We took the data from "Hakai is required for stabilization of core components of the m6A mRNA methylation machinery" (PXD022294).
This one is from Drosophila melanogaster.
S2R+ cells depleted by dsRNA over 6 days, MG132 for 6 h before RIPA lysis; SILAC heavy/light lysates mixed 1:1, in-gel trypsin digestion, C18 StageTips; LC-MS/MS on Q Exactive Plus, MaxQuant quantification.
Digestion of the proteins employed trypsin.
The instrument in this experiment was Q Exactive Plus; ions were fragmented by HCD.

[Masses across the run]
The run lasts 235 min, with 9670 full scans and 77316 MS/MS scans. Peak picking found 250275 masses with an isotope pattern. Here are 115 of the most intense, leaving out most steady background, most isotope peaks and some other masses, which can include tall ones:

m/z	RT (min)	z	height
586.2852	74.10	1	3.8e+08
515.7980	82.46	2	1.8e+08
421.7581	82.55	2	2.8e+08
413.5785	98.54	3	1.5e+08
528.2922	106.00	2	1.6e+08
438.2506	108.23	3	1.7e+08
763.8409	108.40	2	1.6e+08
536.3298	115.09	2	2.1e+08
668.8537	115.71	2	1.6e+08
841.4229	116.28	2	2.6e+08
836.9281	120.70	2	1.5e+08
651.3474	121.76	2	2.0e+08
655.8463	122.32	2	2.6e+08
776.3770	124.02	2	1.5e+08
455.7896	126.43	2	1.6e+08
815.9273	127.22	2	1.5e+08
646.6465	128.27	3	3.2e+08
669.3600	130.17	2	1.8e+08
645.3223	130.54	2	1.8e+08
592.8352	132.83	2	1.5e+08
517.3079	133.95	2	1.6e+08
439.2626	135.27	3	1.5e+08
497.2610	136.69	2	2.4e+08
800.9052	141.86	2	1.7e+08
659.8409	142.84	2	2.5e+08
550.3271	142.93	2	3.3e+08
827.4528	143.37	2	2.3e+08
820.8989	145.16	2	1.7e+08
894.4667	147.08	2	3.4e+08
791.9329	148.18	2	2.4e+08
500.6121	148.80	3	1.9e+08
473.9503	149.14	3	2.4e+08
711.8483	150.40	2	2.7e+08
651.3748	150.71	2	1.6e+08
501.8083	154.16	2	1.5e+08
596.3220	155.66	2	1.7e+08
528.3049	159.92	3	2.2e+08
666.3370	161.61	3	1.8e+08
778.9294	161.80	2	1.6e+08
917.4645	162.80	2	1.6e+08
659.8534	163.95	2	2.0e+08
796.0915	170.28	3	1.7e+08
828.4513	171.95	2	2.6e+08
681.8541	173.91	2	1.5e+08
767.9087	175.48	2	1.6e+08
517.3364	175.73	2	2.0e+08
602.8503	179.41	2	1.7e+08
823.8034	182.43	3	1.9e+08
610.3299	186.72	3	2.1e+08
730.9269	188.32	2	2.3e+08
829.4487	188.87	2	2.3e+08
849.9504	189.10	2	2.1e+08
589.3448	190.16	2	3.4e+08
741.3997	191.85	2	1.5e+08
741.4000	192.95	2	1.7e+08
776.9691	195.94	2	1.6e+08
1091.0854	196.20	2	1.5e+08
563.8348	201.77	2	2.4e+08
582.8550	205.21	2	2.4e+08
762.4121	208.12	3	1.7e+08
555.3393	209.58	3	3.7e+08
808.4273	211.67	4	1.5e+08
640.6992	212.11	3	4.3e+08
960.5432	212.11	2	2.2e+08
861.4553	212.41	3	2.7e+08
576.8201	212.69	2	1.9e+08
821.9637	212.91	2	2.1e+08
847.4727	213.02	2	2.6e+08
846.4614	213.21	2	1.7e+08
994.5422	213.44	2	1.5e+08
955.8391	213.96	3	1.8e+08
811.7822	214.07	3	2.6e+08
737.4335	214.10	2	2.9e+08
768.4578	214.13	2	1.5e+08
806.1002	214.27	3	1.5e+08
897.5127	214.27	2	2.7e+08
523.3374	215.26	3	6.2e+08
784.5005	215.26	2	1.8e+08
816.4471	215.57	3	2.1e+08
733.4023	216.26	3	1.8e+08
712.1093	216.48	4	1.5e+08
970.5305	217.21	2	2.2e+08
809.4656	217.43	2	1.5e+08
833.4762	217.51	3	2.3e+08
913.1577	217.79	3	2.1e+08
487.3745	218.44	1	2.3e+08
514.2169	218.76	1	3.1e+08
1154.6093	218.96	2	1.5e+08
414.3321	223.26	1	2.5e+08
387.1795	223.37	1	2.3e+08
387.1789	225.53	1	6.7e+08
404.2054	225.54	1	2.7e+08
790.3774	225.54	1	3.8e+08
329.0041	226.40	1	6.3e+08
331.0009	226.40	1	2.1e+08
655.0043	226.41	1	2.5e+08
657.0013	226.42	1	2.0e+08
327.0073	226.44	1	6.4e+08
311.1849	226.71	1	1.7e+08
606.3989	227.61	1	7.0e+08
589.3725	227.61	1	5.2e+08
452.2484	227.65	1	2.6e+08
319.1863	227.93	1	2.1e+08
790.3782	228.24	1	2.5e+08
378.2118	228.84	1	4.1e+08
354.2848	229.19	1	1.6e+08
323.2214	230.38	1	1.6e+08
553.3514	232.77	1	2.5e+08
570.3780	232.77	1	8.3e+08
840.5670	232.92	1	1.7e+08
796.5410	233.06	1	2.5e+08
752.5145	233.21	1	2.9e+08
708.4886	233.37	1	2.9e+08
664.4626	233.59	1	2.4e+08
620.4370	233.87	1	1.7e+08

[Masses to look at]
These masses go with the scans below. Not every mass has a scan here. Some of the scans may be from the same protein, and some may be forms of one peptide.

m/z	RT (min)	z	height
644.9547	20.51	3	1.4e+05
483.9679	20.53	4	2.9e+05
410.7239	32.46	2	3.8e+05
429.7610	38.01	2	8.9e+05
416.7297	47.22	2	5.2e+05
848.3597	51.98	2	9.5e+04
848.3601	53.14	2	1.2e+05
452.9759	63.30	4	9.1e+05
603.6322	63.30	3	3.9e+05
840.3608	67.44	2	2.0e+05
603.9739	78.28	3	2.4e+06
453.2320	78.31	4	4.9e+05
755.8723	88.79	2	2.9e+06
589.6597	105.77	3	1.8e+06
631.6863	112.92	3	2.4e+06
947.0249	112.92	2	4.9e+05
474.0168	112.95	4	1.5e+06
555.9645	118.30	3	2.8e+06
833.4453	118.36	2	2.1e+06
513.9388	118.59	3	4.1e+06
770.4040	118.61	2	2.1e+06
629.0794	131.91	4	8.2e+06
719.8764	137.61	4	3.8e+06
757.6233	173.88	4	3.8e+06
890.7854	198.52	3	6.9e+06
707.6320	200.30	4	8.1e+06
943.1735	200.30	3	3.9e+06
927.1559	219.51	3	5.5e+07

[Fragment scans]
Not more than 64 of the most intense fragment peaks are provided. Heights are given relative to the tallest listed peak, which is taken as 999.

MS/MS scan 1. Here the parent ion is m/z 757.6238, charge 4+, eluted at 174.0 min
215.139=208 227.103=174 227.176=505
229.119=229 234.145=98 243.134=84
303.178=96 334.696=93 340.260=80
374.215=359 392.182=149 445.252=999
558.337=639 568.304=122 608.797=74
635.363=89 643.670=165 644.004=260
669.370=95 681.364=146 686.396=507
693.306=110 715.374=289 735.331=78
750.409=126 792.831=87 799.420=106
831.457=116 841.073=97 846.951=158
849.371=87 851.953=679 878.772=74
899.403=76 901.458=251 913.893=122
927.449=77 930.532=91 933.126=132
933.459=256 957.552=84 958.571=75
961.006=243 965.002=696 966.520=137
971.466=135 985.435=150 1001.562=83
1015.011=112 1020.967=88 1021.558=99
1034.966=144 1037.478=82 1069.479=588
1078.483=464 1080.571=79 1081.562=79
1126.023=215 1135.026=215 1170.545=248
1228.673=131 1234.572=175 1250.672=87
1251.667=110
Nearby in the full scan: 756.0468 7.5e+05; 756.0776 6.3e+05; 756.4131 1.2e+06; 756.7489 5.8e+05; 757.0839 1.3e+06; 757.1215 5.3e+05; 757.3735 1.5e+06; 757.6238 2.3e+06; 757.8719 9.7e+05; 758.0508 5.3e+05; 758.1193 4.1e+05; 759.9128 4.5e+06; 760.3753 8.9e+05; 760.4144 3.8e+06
Ions assigned:
* 227.176 = internal-LL
* 229.119 = b2
* 303.178 = y2
* 374.215 = y3
* 392.182 = b3
* 445.252 = y4
* 558.337 = y5
* 669.370 = y6-NH3
* 686.396 = y6
* 841.073 = y24³⁺
* 878.772 = y25³⁺
* 899.403 = b16²⁺
* 933.126 = y26³⁺
* 933.459 = y26³⁺ M+1
* 957.552 = y9
* 971.466 = y27³⁺
* 985.435 = b18²⁺
* 1034.966 = b19²⁺
* 1069.479 = b20-H2O²⁺
* 1078.483 = b20²⁺
* 1126.023 = b21-H2O²⁺
* 1135.026 = b21²⁺
* 1170.545 = b22²⁺
* 1228.673 = y12
* 1234.572 = b23²⁺
Putative IDs:
- IDYLLM(ox)DHETGLDGHAGDVSLAQLAAQR at M+2, 0.95
From: FI04457p (GCC185, Q9VGE4)

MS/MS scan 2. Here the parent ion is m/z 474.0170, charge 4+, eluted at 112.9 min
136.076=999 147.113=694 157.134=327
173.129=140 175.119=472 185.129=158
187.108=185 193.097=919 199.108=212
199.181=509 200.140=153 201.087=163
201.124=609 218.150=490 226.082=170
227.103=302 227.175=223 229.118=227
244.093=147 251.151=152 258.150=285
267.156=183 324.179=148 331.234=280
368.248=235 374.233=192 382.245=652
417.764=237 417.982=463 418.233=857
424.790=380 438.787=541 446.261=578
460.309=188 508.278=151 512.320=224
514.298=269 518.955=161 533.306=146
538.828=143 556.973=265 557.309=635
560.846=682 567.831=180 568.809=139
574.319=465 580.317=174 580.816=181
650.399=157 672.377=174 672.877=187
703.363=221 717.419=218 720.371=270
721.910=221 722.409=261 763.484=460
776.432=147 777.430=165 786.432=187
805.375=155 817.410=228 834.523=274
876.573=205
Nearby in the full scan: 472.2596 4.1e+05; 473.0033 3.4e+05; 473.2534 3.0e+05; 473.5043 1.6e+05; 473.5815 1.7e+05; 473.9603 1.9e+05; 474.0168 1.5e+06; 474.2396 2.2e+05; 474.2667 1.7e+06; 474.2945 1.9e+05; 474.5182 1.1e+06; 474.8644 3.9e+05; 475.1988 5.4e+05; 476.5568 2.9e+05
Ions assigned:
* 147.113 = y1
* 200.140 = y2-H2O
* 201.124 = y2-NH3
* 218.150 = y2
* 331.234 = y3
* 382.245 = b7²⁺
* 438.787 = b8²⁺
* 446.261 = y4
* 538.828 = b10²⁺
* 574.319 = y5
* 650.399 = b6
* 703.363 = y6
* 763.484 = b7
* 817.410 = y7
* 876.573 = b8
Putative IDs:
- VKHLTALLAENEQDLAK, 0.99
From: FI04457p (GCC185, Q9VGE4)

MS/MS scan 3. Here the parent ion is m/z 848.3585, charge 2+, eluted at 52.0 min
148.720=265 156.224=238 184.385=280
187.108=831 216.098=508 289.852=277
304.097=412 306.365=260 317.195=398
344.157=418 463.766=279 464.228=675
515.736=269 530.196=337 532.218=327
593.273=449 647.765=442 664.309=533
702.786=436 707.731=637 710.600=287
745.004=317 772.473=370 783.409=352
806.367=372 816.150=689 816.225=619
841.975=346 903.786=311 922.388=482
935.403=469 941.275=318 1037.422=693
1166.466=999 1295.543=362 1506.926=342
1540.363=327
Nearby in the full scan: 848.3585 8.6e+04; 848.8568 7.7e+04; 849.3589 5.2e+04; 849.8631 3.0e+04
Ions assigned:
* 187.108 = b2
* 317.195 = y3
* 344.157 = internal-SQQ
* 464.228 = y4
* 593.273 = y5
* 647.765 = y11²⁺
* 664.309 = y6
* 702.786 = y12-H2O²⁺
* 922.388 = y8
* 1037.422 = y9
* 1166.466 = y10
Putative IDs:
- SVSQQEDEEAEM(ox)AAR, 0.99
From: FI04457p (GCC185, Q9VGE4)

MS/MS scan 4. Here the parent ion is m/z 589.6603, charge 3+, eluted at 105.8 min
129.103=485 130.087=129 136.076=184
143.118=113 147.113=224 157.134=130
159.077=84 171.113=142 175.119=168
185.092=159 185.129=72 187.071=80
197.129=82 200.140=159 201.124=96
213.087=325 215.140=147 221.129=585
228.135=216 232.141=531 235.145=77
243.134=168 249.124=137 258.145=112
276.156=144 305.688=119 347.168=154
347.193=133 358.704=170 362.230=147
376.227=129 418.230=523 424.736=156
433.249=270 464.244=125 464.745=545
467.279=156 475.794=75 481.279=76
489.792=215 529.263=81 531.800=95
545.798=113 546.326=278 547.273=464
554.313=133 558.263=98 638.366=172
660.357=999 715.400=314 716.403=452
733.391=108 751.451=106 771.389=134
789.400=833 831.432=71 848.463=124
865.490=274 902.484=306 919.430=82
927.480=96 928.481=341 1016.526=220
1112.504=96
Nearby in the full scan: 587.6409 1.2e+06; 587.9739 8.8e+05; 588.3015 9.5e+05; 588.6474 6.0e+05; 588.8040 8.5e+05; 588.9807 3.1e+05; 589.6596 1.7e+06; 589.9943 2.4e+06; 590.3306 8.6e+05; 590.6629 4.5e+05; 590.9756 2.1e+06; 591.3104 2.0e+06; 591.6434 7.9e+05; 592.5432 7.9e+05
Ions assigned:
* 129.103 = y1-H2O
* 130.087 = y1-NH3
* 147.113 = y1
* 200.140 = internal-LN-CO
* 215.140 = internal-LE-CO
* 228.135 = internal-LN
* 243.134 = internal-LE
* 258.145 = y2-H2O
* 276.156 = y2
* 347.193 = y3
* 376.227 = b7²⁺
* 418.230 = y4
* 424.736 = b8-NH3²⁺
* 433.249 = b8²⁺
* 481.279 = b9-NH3²⁺
* 489.792 = b9²⁺
* 529.263 = y5-H2O
* 545.798 = b10-NH3²⁺
* 547.273 = y5
* 554.313 = b10²⁺
* 638.366 = b6
* 660.357 = y6
* 751.451 = b7
* 771.389 = y7-H2O
* 789.400 = y7
* 848.463 = b8-NH3
* 865.490 = b8
* 902.484 = y8
* 1016.526 = y9
Putative IDs:
- VKHSSVLNLEIEAAEK, 0.99
From: FI04457p (GCC185, Q9VGE4)

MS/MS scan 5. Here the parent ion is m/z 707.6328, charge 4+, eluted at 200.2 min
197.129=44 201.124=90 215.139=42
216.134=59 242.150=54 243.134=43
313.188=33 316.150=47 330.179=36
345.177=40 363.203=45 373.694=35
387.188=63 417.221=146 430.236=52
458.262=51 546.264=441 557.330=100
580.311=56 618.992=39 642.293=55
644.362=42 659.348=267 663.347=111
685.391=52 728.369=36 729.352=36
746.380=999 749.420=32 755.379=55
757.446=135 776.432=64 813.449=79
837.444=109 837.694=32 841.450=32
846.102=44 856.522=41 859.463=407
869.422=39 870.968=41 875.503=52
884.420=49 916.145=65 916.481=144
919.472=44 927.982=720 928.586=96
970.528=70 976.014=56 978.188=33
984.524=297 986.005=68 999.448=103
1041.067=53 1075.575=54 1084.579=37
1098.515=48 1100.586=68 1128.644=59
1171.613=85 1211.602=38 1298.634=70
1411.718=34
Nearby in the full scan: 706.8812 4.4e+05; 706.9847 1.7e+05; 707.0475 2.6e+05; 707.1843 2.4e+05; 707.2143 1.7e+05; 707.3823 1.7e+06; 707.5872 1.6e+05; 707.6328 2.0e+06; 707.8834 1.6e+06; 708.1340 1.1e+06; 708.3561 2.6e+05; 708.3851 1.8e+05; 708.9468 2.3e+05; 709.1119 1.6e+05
Ions assigned:
* 201.124 = internal-SL
* 215.139 = internal-EL-CO
* 216.134 = b2
* 243.134 = internal-EL
* 330.179 = y5²⁺
* 345.177 = b3
* 373.694 = y6²⁺
* 417.221 = y3
* 430.236 = y7²⁺
* 458.262 = b4
* 546.264 = y4
* 557.330 = b5
* 618.992 = b16³⁺
* 644.362 = b6
* 659.348 = y5
* 685.391 = b12²⁺
* 728.369 = y6-H2O
* 729.352 = y6-NH3
* 746.380 = y6
* 749.420 = b13²⁺
* 757.446 = b7
* 813.449 = b14²⁺
* 841.450 = y7-H2O
* 856.522 = b8
* 859.463 = y7
* 919.472 = b16-NH3²⁺
* 927.982 = b16²⁺
* 976.014 = b17-NH3²⁺
* 984.524 = b17²⁺
* 986.005 = y16²⁺
* 1041.067 = b18²⁺
* 1075.575 = b19-H2O²⁺
* 1084.579 = b19²⁺
* 1100.586 = b10
Putative IDs:
- SKELVSLVDELRQQNDLLSLENQR at M+1, 0.99
From: FI04457p (GCC185, Q9VGE4)

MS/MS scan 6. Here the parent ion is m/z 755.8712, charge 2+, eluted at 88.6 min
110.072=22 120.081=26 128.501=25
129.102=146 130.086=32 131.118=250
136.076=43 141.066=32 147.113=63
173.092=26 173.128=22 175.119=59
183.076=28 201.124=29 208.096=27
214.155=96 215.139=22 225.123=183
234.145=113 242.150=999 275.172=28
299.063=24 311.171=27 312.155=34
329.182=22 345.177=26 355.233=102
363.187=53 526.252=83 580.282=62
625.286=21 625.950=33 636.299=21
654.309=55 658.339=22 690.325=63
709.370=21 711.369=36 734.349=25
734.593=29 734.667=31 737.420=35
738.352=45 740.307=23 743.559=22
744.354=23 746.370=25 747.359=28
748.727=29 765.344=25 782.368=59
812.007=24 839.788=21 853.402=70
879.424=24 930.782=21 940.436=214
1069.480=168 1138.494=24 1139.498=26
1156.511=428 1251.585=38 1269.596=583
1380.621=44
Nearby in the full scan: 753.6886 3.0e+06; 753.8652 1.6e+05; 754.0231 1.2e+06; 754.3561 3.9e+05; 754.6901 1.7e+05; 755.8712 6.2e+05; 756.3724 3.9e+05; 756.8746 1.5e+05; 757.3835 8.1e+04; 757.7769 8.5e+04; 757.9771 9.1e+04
Ions assigned:
* 129.102 = y1-H2O
* 130.086 = y1-NH3
* 136.076 = immonium Y
* 147.113 = y1
* 173.128 = internal-LS-CO
* 201.124 = internal-LS
* 214.155 = a2
* 225.123 = b2-NH3
* 234.145 = y2
* 242.150 = b2
* 311.171 = internal-QLS-H2O
* 329.182 = internal-QLS
* 345.177 = y3-H2O
* 355.233 = b3
* 363.187 = y3
* 526.252 = y4
* 636.299 = y5-H2O
* 654.309 = y5
* 658.339 = b6
* 690.325 = y12-H2O²⁺
* 711.369 = b7-H2O
* 747.359 = prec-NH3²⁺
* 765.344 = y6-NH3
* 782.368 = y6
* 853.402 = y7
* 940.436 = y8
* 1069.480 = y9
* 1138.494 = y10-H2O
* 1139.498 = y10-H2O M+1
* 1156.511 = y10
* 1251.585 = y11-H2O
* 1269.596 = y11
* 1380.621 = y12-NH3
Putative IDs:
- LQLSESAQQYESK, 0.99
From: FI04457p (GCC185, Q9VGE4)

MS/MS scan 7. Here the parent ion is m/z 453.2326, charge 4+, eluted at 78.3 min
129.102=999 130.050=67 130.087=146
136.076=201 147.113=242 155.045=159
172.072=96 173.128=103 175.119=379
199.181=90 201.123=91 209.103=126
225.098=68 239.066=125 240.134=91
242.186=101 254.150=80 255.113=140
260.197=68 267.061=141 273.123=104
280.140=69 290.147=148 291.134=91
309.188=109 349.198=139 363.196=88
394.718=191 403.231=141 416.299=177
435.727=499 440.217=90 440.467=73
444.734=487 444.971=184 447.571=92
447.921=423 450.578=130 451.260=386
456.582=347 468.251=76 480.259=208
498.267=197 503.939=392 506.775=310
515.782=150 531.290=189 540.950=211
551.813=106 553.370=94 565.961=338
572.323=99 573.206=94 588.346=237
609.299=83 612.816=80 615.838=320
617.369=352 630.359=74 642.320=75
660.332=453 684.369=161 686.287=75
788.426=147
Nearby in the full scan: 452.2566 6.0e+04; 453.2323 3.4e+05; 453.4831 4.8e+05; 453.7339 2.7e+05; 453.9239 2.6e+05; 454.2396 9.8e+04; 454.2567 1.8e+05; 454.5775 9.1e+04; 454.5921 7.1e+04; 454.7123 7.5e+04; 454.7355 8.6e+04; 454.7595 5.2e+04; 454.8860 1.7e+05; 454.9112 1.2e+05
Ions assigned:
* 155.045 = b2-NH3
* 172.072 = b2
* 175.119 = y1
* 273.123 = a3
* 280.140 = internal-AAH
* 290.147 = y2
* 394.718 = y6²⁺
* 403.231 = y3
* 451.260 = y7²⁺
* 456.582 = y11³⁺
* 480.259 = y12³⁺
* 503.939 = y13³⁺
* 506.775 = y8-H2O²⁺
* 515.782 = y8²⁺
* 531.290 = y4
* 565.961 = y15³⁺
* 572.323 = y9²⁺
* 615.838 = y10²⁺
* 642.320 = y5-H2O
* 660.332 = y5
* 684.369 = y11²⁺
* 788.426 = y6
Putative IDs:
- NGEAAHSLELKEQIDR, 0.99
From: FI04457p (GCC185, Q9VGE4)

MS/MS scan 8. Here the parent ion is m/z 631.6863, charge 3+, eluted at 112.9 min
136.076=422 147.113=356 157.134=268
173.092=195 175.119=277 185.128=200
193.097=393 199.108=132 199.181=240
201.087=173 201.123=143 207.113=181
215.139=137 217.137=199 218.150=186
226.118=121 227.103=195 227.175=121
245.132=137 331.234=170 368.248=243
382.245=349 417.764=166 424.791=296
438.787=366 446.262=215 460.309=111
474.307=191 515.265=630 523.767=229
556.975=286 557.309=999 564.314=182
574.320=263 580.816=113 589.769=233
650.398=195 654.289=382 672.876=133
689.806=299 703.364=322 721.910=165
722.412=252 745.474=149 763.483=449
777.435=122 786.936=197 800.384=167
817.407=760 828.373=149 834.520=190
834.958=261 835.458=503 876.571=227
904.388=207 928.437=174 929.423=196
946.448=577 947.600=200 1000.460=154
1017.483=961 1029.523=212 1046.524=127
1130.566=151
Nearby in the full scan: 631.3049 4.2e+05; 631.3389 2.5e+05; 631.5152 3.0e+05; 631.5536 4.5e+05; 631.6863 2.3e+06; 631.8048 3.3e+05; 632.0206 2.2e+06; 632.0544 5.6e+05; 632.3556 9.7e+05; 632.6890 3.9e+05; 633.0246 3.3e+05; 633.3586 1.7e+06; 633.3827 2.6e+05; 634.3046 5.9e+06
The same neutral mass as scan 2, in a different charge state and at about the same time. The peaks in common include scan 2's b8²⁺, y1, y2, y3, y4, y5, y6 and y7.
Ions assigned:
* 147.113 = y1
* 157.134 = internal-AL-CO
* 173.092 = internal-TA
* 185.128 = internal-AL
* 199.181 = internal-LL-CO
* 201.087 = internal-AE
* 201.123 = y2-NH3
* 215.139 = internal-LT
* 218.150 = y2
* 227.175 = internal-LL
* 331.234 = y3
* 382.245 = b7²⁺
* 438.787 = b8²⁺
* 446.262 = y4
* 474.307 = b9²⁺
* 574.320 = y5
* 650.398 = b6
* 703.364 = y6
* 745.474 = b7-H2O
* 763.483 = b7
* 800.384 = y7-NH3
* 817.407 = y7
* 876.571 = b8
* 928.437 = y8-H2O
* 929.423 = y8-NH3
* 946.448 = y8
* 947.600 = b9
* 1000.460 = y9-NH3
* 1017.483 = y9
* 1130.566 = y10
Putative IDs:
- VKHLTALLAENEQDLAK, 0.99
From: FI04457p (GCC185, Q9VGE4)

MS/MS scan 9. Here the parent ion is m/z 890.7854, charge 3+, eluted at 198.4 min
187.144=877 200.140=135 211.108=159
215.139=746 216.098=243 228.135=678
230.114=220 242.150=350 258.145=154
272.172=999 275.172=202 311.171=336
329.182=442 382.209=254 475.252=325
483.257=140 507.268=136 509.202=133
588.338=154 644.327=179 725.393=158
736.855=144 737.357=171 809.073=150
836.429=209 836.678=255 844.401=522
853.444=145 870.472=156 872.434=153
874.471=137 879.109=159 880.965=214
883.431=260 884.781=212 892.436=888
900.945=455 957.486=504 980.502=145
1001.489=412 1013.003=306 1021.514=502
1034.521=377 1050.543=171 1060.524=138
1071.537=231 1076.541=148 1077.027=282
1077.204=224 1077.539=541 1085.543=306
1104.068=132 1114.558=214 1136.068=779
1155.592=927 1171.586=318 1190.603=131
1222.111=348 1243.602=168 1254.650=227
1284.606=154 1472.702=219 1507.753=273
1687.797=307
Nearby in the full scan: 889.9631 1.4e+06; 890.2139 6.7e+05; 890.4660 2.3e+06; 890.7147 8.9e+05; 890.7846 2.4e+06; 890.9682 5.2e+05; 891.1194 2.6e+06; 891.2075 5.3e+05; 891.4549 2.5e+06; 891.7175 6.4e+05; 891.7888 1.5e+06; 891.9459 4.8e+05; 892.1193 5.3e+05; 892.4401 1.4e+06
Ions assigned:
* 200.140 = a2
* 211.108 = b2-NH3
* 216.098 = internal-NT
* 228.135 = b2
* 230.114 = internal-TQ
* 242.150 = internal-QL
* 258.145 = y2-NH3
* 275.172 = y2
* 311.171 = b3-H2O
* 329.182 = b3
* 382.209 = b4-H2O
* 475.252 = y4
* 483.257 = b5-H2O
* 588.338 = y5
* 725.393 = y6
* 736.855 = y12²⁺
* 737.357 = y12²⁺ M+1
* 844.401 = y14²⁺
* 853.444 = b8-NH3
* 870.472 = b8
* 872.434 = y7
* 884.781 = prec-H2O³⁺
* 892.436 = y15-NH3²⁺
* 900.945 = y15²⁺
* 957.486 = y16²⁺
* 1013.003 = y17-NH3²⁺
* 1021.514 = y17²⁺
* 1076.541 = y18-H2O²⁺
* 1077.027 = y18-NH3²⁺
* 1085.543 = y18²⁺
* 1104.068 = y19-CH4SO²⁺
* 1114.558 = y9
* 1136.068 = y19²⁺
* 1171.586 = y20²⁺
* 1222.111 = y21²⁺
* 1243.602 = y10
* 1472.702 = y12
* 1687.797 = y14
Putative IDs:
- LNTATQQLLSQTQELEM(ox)HLAEQK, 0.99
From: FI04457p (GCC185, Q9VGE4)

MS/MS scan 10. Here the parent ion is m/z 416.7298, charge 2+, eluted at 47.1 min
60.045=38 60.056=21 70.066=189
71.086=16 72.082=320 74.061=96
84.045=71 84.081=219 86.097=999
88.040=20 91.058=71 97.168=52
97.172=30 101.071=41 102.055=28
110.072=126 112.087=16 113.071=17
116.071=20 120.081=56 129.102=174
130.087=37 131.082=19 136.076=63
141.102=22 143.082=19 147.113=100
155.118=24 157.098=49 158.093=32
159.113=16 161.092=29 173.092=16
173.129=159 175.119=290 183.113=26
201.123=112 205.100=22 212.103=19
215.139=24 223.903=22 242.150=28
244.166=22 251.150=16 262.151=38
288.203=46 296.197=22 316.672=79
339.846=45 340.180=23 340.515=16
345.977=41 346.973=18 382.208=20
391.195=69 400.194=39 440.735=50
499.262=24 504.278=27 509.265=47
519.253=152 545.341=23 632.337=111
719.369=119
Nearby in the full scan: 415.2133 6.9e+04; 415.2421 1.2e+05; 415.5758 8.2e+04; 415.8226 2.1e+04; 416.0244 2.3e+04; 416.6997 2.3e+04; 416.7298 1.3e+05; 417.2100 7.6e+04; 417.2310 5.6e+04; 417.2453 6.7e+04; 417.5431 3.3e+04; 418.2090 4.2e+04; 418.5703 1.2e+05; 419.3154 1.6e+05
Ions assigned:
* 60.045 = immonium S
* 84.045 = immonium E-H2O
* 86.097 = immonium L/I
* 101.071 = immonium Q
* 102.055 = immonium E
* 112.087 = immonium R-NH3
* 158.093 = y1-NH3
* 173.129 = a2
* 175.119 = y1
* 183.113 = b2-H2O
* 201.123 = b2
* 242.150 = internal-IQ
* 262.151 = y2
* 296.197 = b3-H2O
* 316.672 = y5²⁺
* 391.195 = y3
* 519.253 = y4
* 632.337 = y5
* 719.369 = y6
Putative IDs:
- LSIQESR, 0.99
From: FI04457p (GCC185, Q9VGE4)

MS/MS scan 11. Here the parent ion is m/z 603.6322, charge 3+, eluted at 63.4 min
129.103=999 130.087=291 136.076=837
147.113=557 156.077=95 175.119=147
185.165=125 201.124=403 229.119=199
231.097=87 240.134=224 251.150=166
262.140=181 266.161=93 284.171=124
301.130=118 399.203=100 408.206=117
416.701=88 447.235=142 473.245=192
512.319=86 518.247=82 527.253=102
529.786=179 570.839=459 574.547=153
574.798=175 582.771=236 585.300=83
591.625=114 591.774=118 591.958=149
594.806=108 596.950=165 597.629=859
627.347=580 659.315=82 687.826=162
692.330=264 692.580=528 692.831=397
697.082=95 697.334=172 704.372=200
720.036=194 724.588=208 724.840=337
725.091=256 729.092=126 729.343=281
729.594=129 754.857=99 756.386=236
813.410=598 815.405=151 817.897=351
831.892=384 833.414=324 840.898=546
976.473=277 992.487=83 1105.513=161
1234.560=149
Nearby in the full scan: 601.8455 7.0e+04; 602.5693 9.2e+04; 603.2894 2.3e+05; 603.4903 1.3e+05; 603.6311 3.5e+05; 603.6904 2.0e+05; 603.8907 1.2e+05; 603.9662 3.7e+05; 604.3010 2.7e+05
Ions assigned:
* 129.103 = y1-H2O
* 130.087 = y1-NH3
* 136.076 = immonium Y
* 147.113 = y1
* 201.124 = internal-LD-CO
* 229.119 = internal-LD
* 266.161 = y2-H2O
* 284.171 = y2
* 301.130 = internal-YH
* 408.206 = y6-H2O²⁺
* 447.235 = y3
* 512.319 = b4
* 518.247 = y8-H2O²⁺
* 527.253 = y8²⁺
* 582.771 = y9-H2O²⁺
* 591.774 = y9²⁺
* 597.629 = prec-H2O³⁺
* 627.347 = b5
* 704.372 = y5
* 756.386 = b6
* 813.410 = b7
* 815.405 = y6-H2O
* 831.892 = b13²⁺
* 833.414 = y6
* 976.473 = b8
* 1105.513 = b9
* 1234.560 = b10
Putative IDs:
- LRELDEGYEEKYHK, 0.99
From: FI04457p (GCC185, Q9VGE4)

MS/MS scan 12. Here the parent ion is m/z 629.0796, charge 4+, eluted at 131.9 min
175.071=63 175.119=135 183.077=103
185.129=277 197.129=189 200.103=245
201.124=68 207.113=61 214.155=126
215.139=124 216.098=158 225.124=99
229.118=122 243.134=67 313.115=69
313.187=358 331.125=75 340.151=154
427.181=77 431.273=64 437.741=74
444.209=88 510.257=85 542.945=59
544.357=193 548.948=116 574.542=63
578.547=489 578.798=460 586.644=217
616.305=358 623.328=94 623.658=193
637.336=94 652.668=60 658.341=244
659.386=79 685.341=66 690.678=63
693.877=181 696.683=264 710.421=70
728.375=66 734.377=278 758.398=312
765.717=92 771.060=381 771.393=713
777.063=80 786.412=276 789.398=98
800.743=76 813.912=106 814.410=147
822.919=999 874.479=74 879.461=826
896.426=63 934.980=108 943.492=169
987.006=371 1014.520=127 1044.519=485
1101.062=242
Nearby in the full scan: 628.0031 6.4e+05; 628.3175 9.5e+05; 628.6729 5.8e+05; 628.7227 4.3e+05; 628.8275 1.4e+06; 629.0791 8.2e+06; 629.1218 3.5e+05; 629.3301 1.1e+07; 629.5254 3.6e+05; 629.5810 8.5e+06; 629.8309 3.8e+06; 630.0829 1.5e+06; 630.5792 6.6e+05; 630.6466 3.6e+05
Ions assigned:
* 175.119 = y1
* 185.129 = b2
* 200.103 = internal-AQ
* 201.124 = internal-LD-CO
* 215.139 = internal-IE-CO
* 216.098 = internal-SQ
* 225.124 = internal-IE-H2O
* 229.118 = internal-LD
* 243.134 = internal-IE
* 313.115 = internal-DSQ-H2O
* 313.187 = b3
* 331.125 = internal-DSQ
* 431.273 = y3
* 437.741 = y7²⁺
* 444.209 = internal-QLDS
* 544.357 = y4
* 548.948 = y13³⁺
* 586.644 = y14³⁺
* 637.336 = y10²⁺
* 658.341 = y16³⁺
* 659.386 = y5
* 693.877 = y11²⁺
* 696.683 = y17³⁺
* 734.377 = y18³⁺
* 758.398 = y12²⁺
* 777.063 = y19³⁺
* 800.743 = y20³⁺
* 813.912 = y13-H2O²⁺
* 814.410 = y13-NH3²⁺
* 822.919 = y13²⁺
* 874.479 = y7
* 879.461 = y14²⁺
* 934.980 = y15-NH3²⁺
* 943.492 = y15²⁺
* 987.006 = y16²⁺
* 1044.519 = y17²⁺
* 1101.062 = y18²⁺
Putative IDs:
- LAQLDSQIEELRQDNTDLQKR, 0.99
From: FI04457p (GCC185, Q9VGE4)

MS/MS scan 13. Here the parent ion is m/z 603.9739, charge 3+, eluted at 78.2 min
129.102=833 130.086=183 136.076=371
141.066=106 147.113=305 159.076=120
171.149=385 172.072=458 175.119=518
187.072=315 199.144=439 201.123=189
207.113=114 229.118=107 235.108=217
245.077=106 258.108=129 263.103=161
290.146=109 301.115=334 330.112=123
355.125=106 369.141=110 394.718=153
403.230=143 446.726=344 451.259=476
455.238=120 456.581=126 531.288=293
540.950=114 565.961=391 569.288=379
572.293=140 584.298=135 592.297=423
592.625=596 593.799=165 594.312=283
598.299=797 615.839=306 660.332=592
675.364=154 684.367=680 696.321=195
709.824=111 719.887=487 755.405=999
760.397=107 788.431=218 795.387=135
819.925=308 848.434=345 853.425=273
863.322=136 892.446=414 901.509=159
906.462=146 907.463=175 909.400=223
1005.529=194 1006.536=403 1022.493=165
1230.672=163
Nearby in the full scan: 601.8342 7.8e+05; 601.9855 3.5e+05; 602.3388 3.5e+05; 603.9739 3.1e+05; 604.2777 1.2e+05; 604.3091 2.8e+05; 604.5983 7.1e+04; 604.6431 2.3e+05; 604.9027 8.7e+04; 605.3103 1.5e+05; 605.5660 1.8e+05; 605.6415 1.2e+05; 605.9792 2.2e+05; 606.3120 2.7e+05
Same neutral mass as scan 7, at another charge and at about the same time. Recurring here: scan 7's y4, y5, y6, y6²⁺, y7²⁺, y10²⁺, y11²⁺ and y15³⁺.
Ions assigned:
* 159.076 = internal-GE-CO
* 172.072 = b2
* 175.119 = y1
* 187.072 = internal-GE
* 201.123 = internal-SL
* 229.118 = internal-ID
* 258.108 = internal-EQ
* 290.146 = y2
* 301.115 = b3
* 355.125 = b4-NH3
* 394.718 = y6²⁺
* 403.230 = y3
* 451.259 = y7²⁺
* 531.288 = y4
* 565.961 = y15³⁺
* 598.299 = prec-NH3³⁺
* 615.839 = y10²⁺
* 660.332 = y5
* 675.364 = y11-H2O²⁺
* 684.367 = y11²⁺
* 719.887 = y12²⁺
* 755.405 = y13²⁺
* 788.431 = y6
* 819.925 = y14²⁺
* 848.434 = y15²⁺
* 901.509 = y7
* 909.400 = b9
* 1022.493 = b10
* 1230.672 = y10
Putative IDs:
- NGEAAHSLELKEQIDR, 0.99
From: FI04457p (GCC185, Q9VGE4)

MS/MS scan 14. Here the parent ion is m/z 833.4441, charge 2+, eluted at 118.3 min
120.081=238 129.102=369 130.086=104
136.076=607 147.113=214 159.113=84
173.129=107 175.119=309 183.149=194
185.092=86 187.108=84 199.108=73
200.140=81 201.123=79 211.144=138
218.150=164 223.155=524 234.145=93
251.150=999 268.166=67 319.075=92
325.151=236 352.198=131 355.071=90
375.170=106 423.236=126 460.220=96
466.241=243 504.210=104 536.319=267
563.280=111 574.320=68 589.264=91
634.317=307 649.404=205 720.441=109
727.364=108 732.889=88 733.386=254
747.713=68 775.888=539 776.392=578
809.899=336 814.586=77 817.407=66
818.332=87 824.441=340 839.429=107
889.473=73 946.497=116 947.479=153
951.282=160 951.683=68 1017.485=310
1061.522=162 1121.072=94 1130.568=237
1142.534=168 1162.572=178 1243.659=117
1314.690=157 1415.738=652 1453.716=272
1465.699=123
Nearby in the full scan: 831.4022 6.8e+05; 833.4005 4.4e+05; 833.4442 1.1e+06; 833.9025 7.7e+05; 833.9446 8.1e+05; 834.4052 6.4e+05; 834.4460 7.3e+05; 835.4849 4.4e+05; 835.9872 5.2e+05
Against scan 8, this peptide measures about 227.16 Da lighter. The peaks in common include that scan's y1, y2, y5, y7, y9 and y10. Moved by the same mass: that scan's b6 to 423.236 (b4 here), b7 to 536.319 (b5 here), b8 to 649.404 (b6 here), b9 to 720.441 (b7 here).
Ions assigned:
* 129.102 = y1-H2O
* 130.086 = y1-NH3
* 147.113 = y1
* 200.140 = y2-H2O
* 201.123 = y2-NH3
* 218.150 = y2
* 223.155 = a2
* 251.150 = b2
* 352.198 = b3
* 423.236 = b4
* 536.319 = b5
* 574.320 = y5
* 649.404 = b6
* 720.441 = b7
* 817.407 = y7
* 824.441 = prec-H2O²⁺
* 946.497 = b9-NH3
* 1017.485 = y9
* 1130.568 = y10
* 1243.659 = y11
* 1314.690 = y12
* 1415.738 = y13
Putative IDs:
- HLTALLAENEQDLAK, 0.99
From: FI04457p (GCC185, Q9VGE4)

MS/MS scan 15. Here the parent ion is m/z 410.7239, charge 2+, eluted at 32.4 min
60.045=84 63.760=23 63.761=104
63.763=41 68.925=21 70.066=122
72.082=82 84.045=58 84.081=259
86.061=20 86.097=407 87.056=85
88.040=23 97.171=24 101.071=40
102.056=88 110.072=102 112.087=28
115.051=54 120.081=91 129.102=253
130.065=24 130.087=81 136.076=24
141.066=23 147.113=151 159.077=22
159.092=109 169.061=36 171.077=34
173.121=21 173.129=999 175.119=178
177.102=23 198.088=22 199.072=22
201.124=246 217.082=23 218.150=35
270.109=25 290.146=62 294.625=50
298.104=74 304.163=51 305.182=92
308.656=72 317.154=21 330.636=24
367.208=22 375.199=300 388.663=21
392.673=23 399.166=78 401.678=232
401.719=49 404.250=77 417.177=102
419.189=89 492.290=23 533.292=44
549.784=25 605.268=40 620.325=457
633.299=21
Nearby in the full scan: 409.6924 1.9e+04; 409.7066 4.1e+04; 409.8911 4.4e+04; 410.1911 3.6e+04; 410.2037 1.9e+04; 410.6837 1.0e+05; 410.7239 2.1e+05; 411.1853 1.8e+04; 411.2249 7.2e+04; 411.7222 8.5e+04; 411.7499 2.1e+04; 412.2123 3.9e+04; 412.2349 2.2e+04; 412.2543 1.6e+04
Ions assigned:
* 60.045 = a1
* 72.082 = immonium V
* 84.045 = immonium E-H2O
* 84.081 = immonium K-NH3
* 86.097 = immonium L/I
* 102.056 = immonium E
* 129.102 = y1-H2O
* 130.087 = y1-NH3
* 141.066 = internal-SA-H2O
* 147.113 = y1
* 159.077 = internal-SA
* 173.129 = a2
* 199.072 = internal-SE-H2O
* 201.124 = b2
* 217.082 = internal-SE
* 218.150 = y2
* 305.182 = y3
* 367.208 = y7²⁺
* 401.719 = prec-H2O²⁺
* 404.250 = y4
* 533.292 = y5
* 620.325 = y6
Putative IDs:
- SLSEVSAK, 0.99
From: FI04457p (GCC185, Q9VGE4)

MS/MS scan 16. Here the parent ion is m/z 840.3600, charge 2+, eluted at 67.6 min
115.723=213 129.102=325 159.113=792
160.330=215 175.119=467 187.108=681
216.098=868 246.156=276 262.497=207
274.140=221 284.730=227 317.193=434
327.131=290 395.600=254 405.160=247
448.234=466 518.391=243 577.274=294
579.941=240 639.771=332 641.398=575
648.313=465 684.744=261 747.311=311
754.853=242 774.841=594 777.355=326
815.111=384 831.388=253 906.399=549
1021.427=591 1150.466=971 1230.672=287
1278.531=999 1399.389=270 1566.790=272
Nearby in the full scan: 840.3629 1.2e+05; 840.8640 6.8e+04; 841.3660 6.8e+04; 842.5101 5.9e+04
Compared with scan 3, the neutral mass is about 16.00 Da lighter. Recurring here: scan 3's b2 and y3. Moved by the same mass: that scan's y4 to 448.234, y5 to 577.274, y6 to 648.313, y8 to 906.399, y9 to 1021.427.
Ions assigned:
* 159.113 = a2
* 175.119 = y1
* 187.108 = b2
* 216.098 = internal-SQ
* 246.156 = y2
* 274.140 = b3
* 317.193 = y3
* 448.234 = y4
* 577.274 = y5
* 639.771 = y11²⁺
* 648.313 = y6
* 747.311 = y13²⁺
* 777.355 = y7
* 906.399 = y8
* 1021.427 = y9
* 1150.466 = y10
* 1278.531 = y11
Putative IDs:
- SVSQQEDEEAEMAAR, 0.99
From: FI04457p (GCC185, Q9VGE4)

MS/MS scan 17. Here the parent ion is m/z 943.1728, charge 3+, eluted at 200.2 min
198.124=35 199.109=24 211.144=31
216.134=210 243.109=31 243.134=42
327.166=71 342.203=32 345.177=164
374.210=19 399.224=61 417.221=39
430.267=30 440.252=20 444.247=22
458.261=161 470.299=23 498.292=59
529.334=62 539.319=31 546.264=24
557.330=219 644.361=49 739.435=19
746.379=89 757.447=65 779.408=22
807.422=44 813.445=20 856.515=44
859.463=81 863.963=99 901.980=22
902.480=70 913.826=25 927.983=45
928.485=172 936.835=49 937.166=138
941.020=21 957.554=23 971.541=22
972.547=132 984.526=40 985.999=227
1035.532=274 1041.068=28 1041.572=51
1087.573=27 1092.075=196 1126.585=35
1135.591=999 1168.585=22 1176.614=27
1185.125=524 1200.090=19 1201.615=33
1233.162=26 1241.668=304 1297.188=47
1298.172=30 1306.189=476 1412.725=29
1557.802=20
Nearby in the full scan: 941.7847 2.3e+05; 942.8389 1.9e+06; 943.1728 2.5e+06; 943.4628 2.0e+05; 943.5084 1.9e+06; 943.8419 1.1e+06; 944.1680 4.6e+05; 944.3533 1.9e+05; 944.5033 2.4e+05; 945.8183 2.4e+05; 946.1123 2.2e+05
Ions assigned:
* 198.124 = b2-H2O
* 199.109 = b2-NH3
* 216.134 = b2
* 243.109 = internal-QN
* 243.134 = internal-EL
* 327.166 = b3-H2O
* 342.203 = internal-ELV
* 345.177 = b3
* 417.221 = y3
* 430.267 = a4
* 440.252 = b4-H2O
* 458.261 = b4
* 470.299 = internal-KELV
* 529.334 = a5
* 539.319 = b5-H2O
* 546.264 = y4
* 557.330 = b5
* 644.361 = b6
* 739.435 = b7-H2O
* 746.379 = y6
* 757.447 = b7
* 807.422 = y13²⁺
* 813.445 = b14²⁺
* 856.515 = b8
* 859.463 = y7
* 863.963 = y14²⁺
* 913.826 = y23³⁺
* 927.983 = b16²⁺
* 928.485 = y15²⁺
* 936.835 = prec-H2O³⁺
* 937.166 = prec-NH3³⁺
* 971.541 = b9
* 972.547 = y8
* 984.526 = b17²⁺
* 985.999 = y16²⁺
* 1035.532 = y17²⁺
* 1041.068 = b18²⁺
* 1041.572 = b18²⁺ M+1
* 1087.573 = y9
* 1092.075 = y18²⁺
* 1126.585 = y19-H2O²⁺
* 1135.591 = y19²⁺
* 1176.614 = y20-NH3²⁺
* 1185.125 = y20²⁺
* 1201.615 = y10
* 1233.162 = y21-NH3²⁺
* 1241.668 = y21²⁺
* 1297.188 = y22-H2O²⁺
* 1306.189 = y22²⁺
Putative IDs:
- SKELVSLVDELRQQNDLLSLENQR at M+1, 0.99
From: FI04457p (GCC185, Q9VGE4)

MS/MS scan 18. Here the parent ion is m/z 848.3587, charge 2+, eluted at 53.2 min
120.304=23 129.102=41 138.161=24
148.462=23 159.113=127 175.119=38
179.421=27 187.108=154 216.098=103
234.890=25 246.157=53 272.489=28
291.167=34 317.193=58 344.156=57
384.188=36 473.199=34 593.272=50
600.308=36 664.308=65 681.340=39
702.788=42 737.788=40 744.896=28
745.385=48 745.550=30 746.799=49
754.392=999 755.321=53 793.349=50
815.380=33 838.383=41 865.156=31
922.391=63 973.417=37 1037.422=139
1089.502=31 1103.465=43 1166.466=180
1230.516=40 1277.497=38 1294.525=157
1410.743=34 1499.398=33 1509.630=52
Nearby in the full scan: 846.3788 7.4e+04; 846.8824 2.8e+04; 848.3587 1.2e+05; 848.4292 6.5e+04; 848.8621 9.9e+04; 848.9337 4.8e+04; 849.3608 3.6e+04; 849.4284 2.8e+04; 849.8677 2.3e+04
The same precursor as scan 3. Shared peaks include scan 3's b2, y3, y5, y6, y8, y9 and y10.
Ions assigned:
* 159.113 = a2
* 175.119 = y1
* 187.108 = b2
* 216.098 = internal-SQ
* 246.157 = y2
* 317.193 = y3
* 344.156 = internal-SQQ
* 384.188 = b4-H2O
* 473.199 = internal-SQQE
* 593.272 = y5
* 600.308 = y6-CH4SO
* 664.308 = y6
* 702.788 = y12-H2O²⁺
* 746.799 = y13-NH3²⁺
* 793.349 = y7
* 922.391 = y8
* 973.417 = y9-CH4SO
* 1037.422 = y9
* 1166.466 = y10
* 1277.497 = y11-NH3
* 1294.525 = y11
* 1509.630 = y13
Putative IDs:
- SVSQQEDEEAEM(ox)AAR, 0.99
From: FI04457p (GCC185, Q9VGE4)

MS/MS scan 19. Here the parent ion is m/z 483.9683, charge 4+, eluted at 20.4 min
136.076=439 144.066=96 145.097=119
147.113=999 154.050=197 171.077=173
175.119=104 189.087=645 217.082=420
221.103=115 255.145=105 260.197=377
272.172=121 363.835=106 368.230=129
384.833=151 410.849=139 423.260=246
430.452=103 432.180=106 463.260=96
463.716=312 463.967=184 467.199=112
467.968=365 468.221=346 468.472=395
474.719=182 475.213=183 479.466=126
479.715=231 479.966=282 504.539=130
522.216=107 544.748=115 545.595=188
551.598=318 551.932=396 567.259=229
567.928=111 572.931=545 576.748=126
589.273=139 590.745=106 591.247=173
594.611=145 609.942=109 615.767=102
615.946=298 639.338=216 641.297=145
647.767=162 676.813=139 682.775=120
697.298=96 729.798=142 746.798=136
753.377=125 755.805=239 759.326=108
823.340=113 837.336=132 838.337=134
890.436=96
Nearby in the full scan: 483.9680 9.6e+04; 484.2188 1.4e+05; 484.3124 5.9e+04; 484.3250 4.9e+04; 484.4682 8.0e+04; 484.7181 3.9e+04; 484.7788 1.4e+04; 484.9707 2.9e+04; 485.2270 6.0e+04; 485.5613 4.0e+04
Ions assigned:
* 136.076 = immonium Y
* 147.113 = y1
* 189.087 = a2
* 217.082 = b2
* 260.197 = y2
* 423.260 = y3
* 432.180 = b10³⁺
* 467.968 = prec-CH4SO⁴⁺
* 468.221 = prec-CH4SO⁴⁺ M+1
* 468.472 = prec-CH4SO⁴⁺ M+2
* 479.466 = prec-H2O⁴⁺
* 479.715 = prec-NH3⁴⁺
* 479.966 = prec-NH3⁴⁺ M+1
* 522.216 = b8²⁺
* 572.931 = y13³⁺
* 590.745 = b9²⁺
* 615.946 = y14³⁺
* 639.338 = y5
* 647.767 = b10²⁺
* 682.775 = b11-NH3²⁺
* 746.798 = b12-H2O²⁺
* 753.377 = y6
* 755.805 = b12²⁺
* 759.326 = b6
* 837.336 = b13²⁺
* 890.436 = y7
Putative IDs:
- SEEREQHM(ox)HNSEYLK, 0.99
From: FI04457p (GCC185, Q9VGE4)

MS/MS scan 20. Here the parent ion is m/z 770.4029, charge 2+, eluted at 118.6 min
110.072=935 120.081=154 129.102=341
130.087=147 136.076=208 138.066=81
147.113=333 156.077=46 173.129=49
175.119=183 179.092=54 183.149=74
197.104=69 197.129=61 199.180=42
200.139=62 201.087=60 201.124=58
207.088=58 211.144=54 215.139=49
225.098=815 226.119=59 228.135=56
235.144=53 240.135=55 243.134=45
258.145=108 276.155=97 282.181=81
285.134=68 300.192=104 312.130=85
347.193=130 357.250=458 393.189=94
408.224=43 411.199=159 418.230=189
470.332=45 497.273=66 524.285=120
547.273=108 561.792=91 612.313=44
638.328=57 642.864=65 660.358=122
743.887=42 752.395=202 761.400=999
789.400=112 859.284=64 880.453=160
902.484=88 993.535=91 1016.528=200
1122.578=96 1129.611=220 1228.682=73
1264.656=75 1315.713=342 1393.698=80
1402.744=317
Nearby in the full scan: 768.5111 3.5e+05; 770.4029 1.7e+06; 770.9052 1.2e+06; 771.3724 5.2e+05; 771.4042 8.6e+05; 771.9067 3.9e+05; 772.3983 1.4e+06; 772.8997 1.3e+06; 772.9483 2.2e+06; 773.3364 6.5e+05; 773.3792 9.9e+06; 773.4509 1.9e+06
Against scan 4, the neutral mass is about 227.17 Da lighter. Recurring here: scan 4's y2, y3, y4, y5, y6, y7, y8 and y9. Moved by the same mass: that scan's b6 to 411.199 (b4 here), b7 to 524.285 (b5 here), b8 to 638.328 (b6 here).
Ions assigned:
* 110.072 = immonium H
* 129.102 = y1-H2O
* 130.087 = y1-NH3
* 147.113 = y1
* 197.104 = a2
* 200.139 = internal-LN-CO
* 201.087 = internal-EA
* 207.088 = b2-H2O
* 215.139 = internal-LE-CO
* 225.098 = b2
* 228.135 = internal-LN
* 243.134 = internal-LE
* 258.145 = y2-H2O
* 276.155 = y2
* 282.181 = internal-SVL-H2O
* 300.192 = internal-SVL
* 312.130 = b3
* 347.193 = y3
* 393.189 = b4-H2O
* 411.199 = b4
* 418.230 = y4
* 497.273 = b9²⁺
* 524.285 = b5
* 547.273 = y5
* 561.792 = b10²⁺
* 638.328 = b6
* 660.358 = y6
* 761.400 = prec-H2O²⁺
* 789.400 = y7
* 880.453 = b8
* 902.484 = y8
* 993.535 = b9
* 1016.528 = y9
* 1122.578 = b10
* 1129.611 = y10
* 1228.682 = y11
* 1264.656 = b12
* 1315.713 = y12
* 1393.698 = b13
* 1402.744 = y13
Putative IDs:
- HSSVLNLEIEAAEK, 0.99
From: FI04457p (GCC185, Q9VGE4)

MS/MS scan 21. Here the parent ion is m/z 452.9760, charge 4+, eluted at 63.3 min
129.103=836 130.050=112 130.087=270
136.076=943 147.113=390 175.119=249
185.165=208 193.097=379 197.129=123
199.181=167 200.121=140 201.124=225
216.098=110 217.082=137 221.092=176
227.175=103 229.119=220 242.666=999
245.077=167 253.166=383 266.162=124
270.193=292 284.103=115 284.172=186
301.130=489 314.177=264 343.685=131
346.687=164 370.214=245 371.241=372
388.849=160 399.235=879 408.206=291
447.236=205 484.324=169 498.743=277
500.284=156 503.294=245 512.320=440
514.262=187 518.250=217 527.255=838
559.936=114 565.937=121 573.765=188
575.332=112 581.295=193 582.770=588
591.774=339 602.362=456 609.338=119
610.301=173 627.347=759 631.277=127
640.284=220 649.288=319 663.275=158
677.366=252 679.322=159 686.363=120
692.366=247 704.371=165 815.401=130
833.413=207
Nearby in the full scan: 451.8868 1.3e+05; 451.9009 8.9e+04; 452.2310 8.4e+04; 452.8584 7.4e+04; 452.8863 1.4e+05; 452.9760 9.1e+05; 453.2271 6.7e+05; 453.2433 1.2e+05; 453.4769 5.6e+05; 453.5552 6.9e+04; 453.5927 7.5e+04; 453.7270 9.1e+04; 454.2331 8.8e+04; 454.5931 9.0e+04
Same neutral mass as scan 11, at another charge and at about the same time. The peaks in common include scan 11's b5, y1, y2, y3, y5, y6, y8²⁺ and y9²⁺.
Ions assigned:
* 129.103 = y1-H2O
* 130.087 = y1-NH3
* 136.076 = immonium Y
* 147.113 = y1
* 193.097 = internal-GY-CO
* 200.121 = b3²⁺
* 201.124 = internal-LD-CO
* 217.082 = internal-DE-CO
* 221.092 = internal-GY
* 229.119 = internal-LD
* 245.077 = internal-DE
* 253.166 = b2-NH3
* 266.162 = y2-H2O
* 270.193 = b2
* 284.172 = y2
* 301.130 = internal-YH
* 314.177 = b5²⁺
* 343.685 = y5-H2O²⁺
* 371.241 = a3
* 399.235 = b3
* 408.206 = y6-H2O²⁺
* 447.236 = y3
* 484.324 = a4
* 498.743 = y7²⁺
* 512.320 = b4
* 514.262 = internal-RELD
* 518.250 = y8-H2O²⁺
* 527.255 = y8²⁺
* 565.937 = y13³⁺
* 575.332 = y4
* 582.770 = y9-H2O²⁺
* 591.774 = y9²⁺
* 609.338 = b5-H2O
* 627.347 = b5
* 640.284 = y10-H2O²⁺
* 649.288 = y10²⁺
* 686.363 = y5-H2O
* 704.371 = y5
* 815.401 = y6-H2O
* 833.413 = y6
Putative IDs:
- LRELDEGYEEKYHK, 0.99
From: FI04457p (GCC185, Q9VGE4)

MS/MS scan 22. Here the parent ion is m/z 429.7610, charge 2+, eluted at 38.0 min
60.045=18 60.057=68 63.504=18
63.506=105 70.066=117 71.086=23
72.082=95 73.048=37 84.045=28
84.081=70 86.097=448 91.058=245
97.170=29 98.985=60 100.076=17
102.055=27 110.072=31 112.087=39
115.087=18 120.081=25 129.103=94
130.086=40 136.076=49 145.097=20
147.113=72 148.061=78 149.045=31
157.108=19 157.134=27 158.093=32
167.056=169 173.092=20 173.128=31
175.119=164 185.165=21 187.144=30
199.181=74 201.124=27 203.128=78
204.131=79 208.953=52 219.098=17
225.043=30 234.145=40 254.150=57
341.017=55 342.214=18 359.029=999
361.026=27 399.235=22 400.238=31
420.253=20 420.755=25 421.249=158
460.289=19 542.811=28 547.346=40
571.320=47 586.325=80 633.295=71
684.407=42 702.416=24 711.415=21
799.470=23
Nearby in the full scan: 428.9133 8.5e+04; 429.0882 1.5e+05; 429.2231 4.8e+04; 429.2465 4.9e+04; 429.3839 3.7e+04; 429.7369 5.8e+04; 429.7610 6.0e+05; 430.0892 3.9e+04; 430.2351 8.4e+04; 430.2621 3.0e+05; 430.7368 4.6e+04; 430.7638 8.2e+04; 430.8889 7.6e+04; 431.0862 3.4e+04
Ions assigned:
* 84.045 = immonium E-H2O
* 86.097 = immonium L/I
* 102.055 = immonium E
* 112.087 = immonium R-NH3
* 157.108 = y1-H2O
* 158.093 = y1-NH3
* 175.119 = y1
* 342.214 = y3-NH3
* 399.235 = b3
* 420.755 = prec-H2O²⁺
* 421.249 = prec-NH3²⁺
* 460.289 = y4
* 571.320 = b5
* 684.407 = b6
* 702.416 = y6
Putative IDs:
- RLETALR, 0.95
From: FI04457p (GCC185, Q9VGE4)

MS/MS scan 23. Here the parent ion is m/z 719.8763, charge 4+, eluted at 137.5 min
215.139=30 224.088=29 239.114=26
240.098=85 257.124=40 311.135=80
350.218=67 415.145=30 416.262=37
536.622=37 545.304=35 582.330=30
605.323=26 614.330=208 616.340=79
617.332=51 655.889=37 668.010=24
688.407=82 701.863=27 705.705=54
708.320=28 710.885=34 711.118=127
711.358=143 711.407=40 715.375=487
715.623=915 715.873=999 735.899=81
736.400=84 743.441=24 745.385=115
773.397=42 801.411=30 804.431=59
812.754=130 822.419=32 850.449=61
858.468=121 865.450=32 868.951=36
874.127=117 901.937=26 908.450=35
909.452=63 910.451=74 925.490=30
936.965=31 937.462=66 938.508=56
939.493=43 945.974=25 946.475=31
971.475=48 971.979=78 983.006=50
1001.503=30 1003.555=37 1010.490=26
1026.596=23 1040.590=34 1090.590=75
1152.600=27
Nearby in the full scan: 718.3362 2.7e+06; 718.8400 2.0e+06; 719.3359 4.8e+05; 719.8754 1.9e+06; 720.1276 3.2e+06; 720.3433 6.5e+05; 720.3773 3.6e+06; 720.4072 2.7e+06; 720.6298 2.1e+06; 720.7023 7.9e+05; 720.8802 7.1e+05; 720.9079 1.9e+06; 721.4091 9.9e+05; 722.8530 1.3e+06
Ions assigned:
* 215.139 = internal-LT
* 239.114 = b2-H2O
* 240.098 = b2-NH3
* 257.124 = b2
* 311.135 = b3-NH3
* 416.262 = y3
* 536.622 = y14³⁺
* 545.304 = y4
* 616.340 = y5
* 617.332 = y16³⁺
* 715.375 = prec-H2O⁴⁺
* 715.623 = prec-NH3⁴⁺
* 715.873 = prec-NH3⁴⁺ M+1
* 735.899 = y13²⁺
* 736.400 = y13²⁺ M+1
* 745.385 = y6
* 804.431 = y14²⁺
* 812.754 = y21³⁺
* 850.449 = y22³⁺
* 858.468 = y7
* 868.951 = y15²⁺
* 874.127 = y23³⁺
* 901.937 = b16-NH3²⁺
* 910.451 = b16²⁺
* 925.490 = y16²⁺
* 936.965 = b17-H2O²⁺
* 937.462 = b17-NH3²⁺
* 945.974 = b17²⁺
* 946.475 = b17²⁺ M+1
* 983.006 = y17²⁺
* 1001.503 = b18-NH3²⁺
* 1010.490 = b9-NH3
Putative IDs:
- QQALTQNKDLEHGVEQAKLEAEQLR, 0.99
From: FI04457p (GCC185, Q9VGE4)

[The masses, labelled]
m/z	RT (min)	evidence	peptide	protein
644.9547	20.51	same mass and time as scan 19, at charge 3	SEEREQHM(ox)HNSEYLK	GCC185
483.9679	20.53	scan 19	SEEREQHM(ox)HNSEYLK	GCC185
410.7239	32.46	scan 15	SLSEVSAK	GCC185
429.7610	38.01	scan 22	RLETALR	GCC185
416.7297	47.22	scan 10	LSIQESR	GCC185
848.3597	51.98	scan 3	SVSQQEDEEAEM(ox)AAR	GCC185
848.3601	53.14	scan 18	SVSQQEDEEAEM(ox)AAR	GCC185
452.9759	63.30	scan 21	LRELDEGYEEKYHK	GCC185
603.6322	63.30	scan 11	LRELDEGYEEKYHK	GCC185
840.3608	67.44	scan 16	SVSQQEDEEAEMAAR	GCC185
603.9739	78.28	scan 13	NGEAAHSLELKEQIDR	GCC185
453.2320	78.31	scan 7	NGEAAHSLELKEQIDR	GCC185
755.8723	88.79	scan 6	LQLSESAQQYESK	GCC185
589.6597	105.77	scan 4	VKHSSVLNLEIEAAEK	GCC185
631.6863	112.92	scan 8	VKHLTALLAENEQDLAK	GCC185
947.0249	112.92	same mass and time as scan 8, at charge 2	VKHLTALLAENEQDLAK	GCC185
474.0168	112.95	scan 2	VKHLTALLAENEQDLAK	GCC185
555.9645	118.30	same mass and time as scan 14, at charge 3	HLTALLAENEQDLAK	GCC185
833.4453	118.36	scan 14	HLTALLAENEQDLAK	GCC185
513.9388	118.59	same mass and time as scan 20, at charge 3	HSSVLNLEIEAAEK	GCC185
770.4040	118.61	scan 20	HSSVLNLEIEAAEK	GCC185
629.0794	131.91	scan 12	LAQLDSQIEELRQDNTDLQKR	GCC185
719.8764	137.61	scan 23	QQALTQNKDLEHGVEQAKLEAEQLR	GCC185
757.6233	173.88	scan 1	IDYLLM(ox)DHETGLDGHAGDVSLAQLAAQR at M+2	GCC185
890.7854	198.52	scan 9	LNTATQQLLSQTQELEM(ox)HLAEQK	GCC185
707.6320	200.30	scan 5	SKELVSLVDELRQQNDLLSLENQR at M+1	GCC185
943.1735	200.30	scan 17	SKELVSLVDELRQQNDLLSLENQR at M+1	GCC185
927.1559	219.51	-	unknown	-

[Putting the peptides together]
- Scans 1, 2, 3, 4, 5, 6, 7, 8, 9, 10, 11, 12, 13, 14, 15, 16, 17, 18, 19, 20, 21, 22 and 23: 17 peptides of FI04457p (GCC185, Q9VGE4). These scans cover residues 510-523, 585-608, 645-660, 673-740, 803-847, 911-938, 978-992, 1009-1032 and 1050-1064 of its 1135 residues.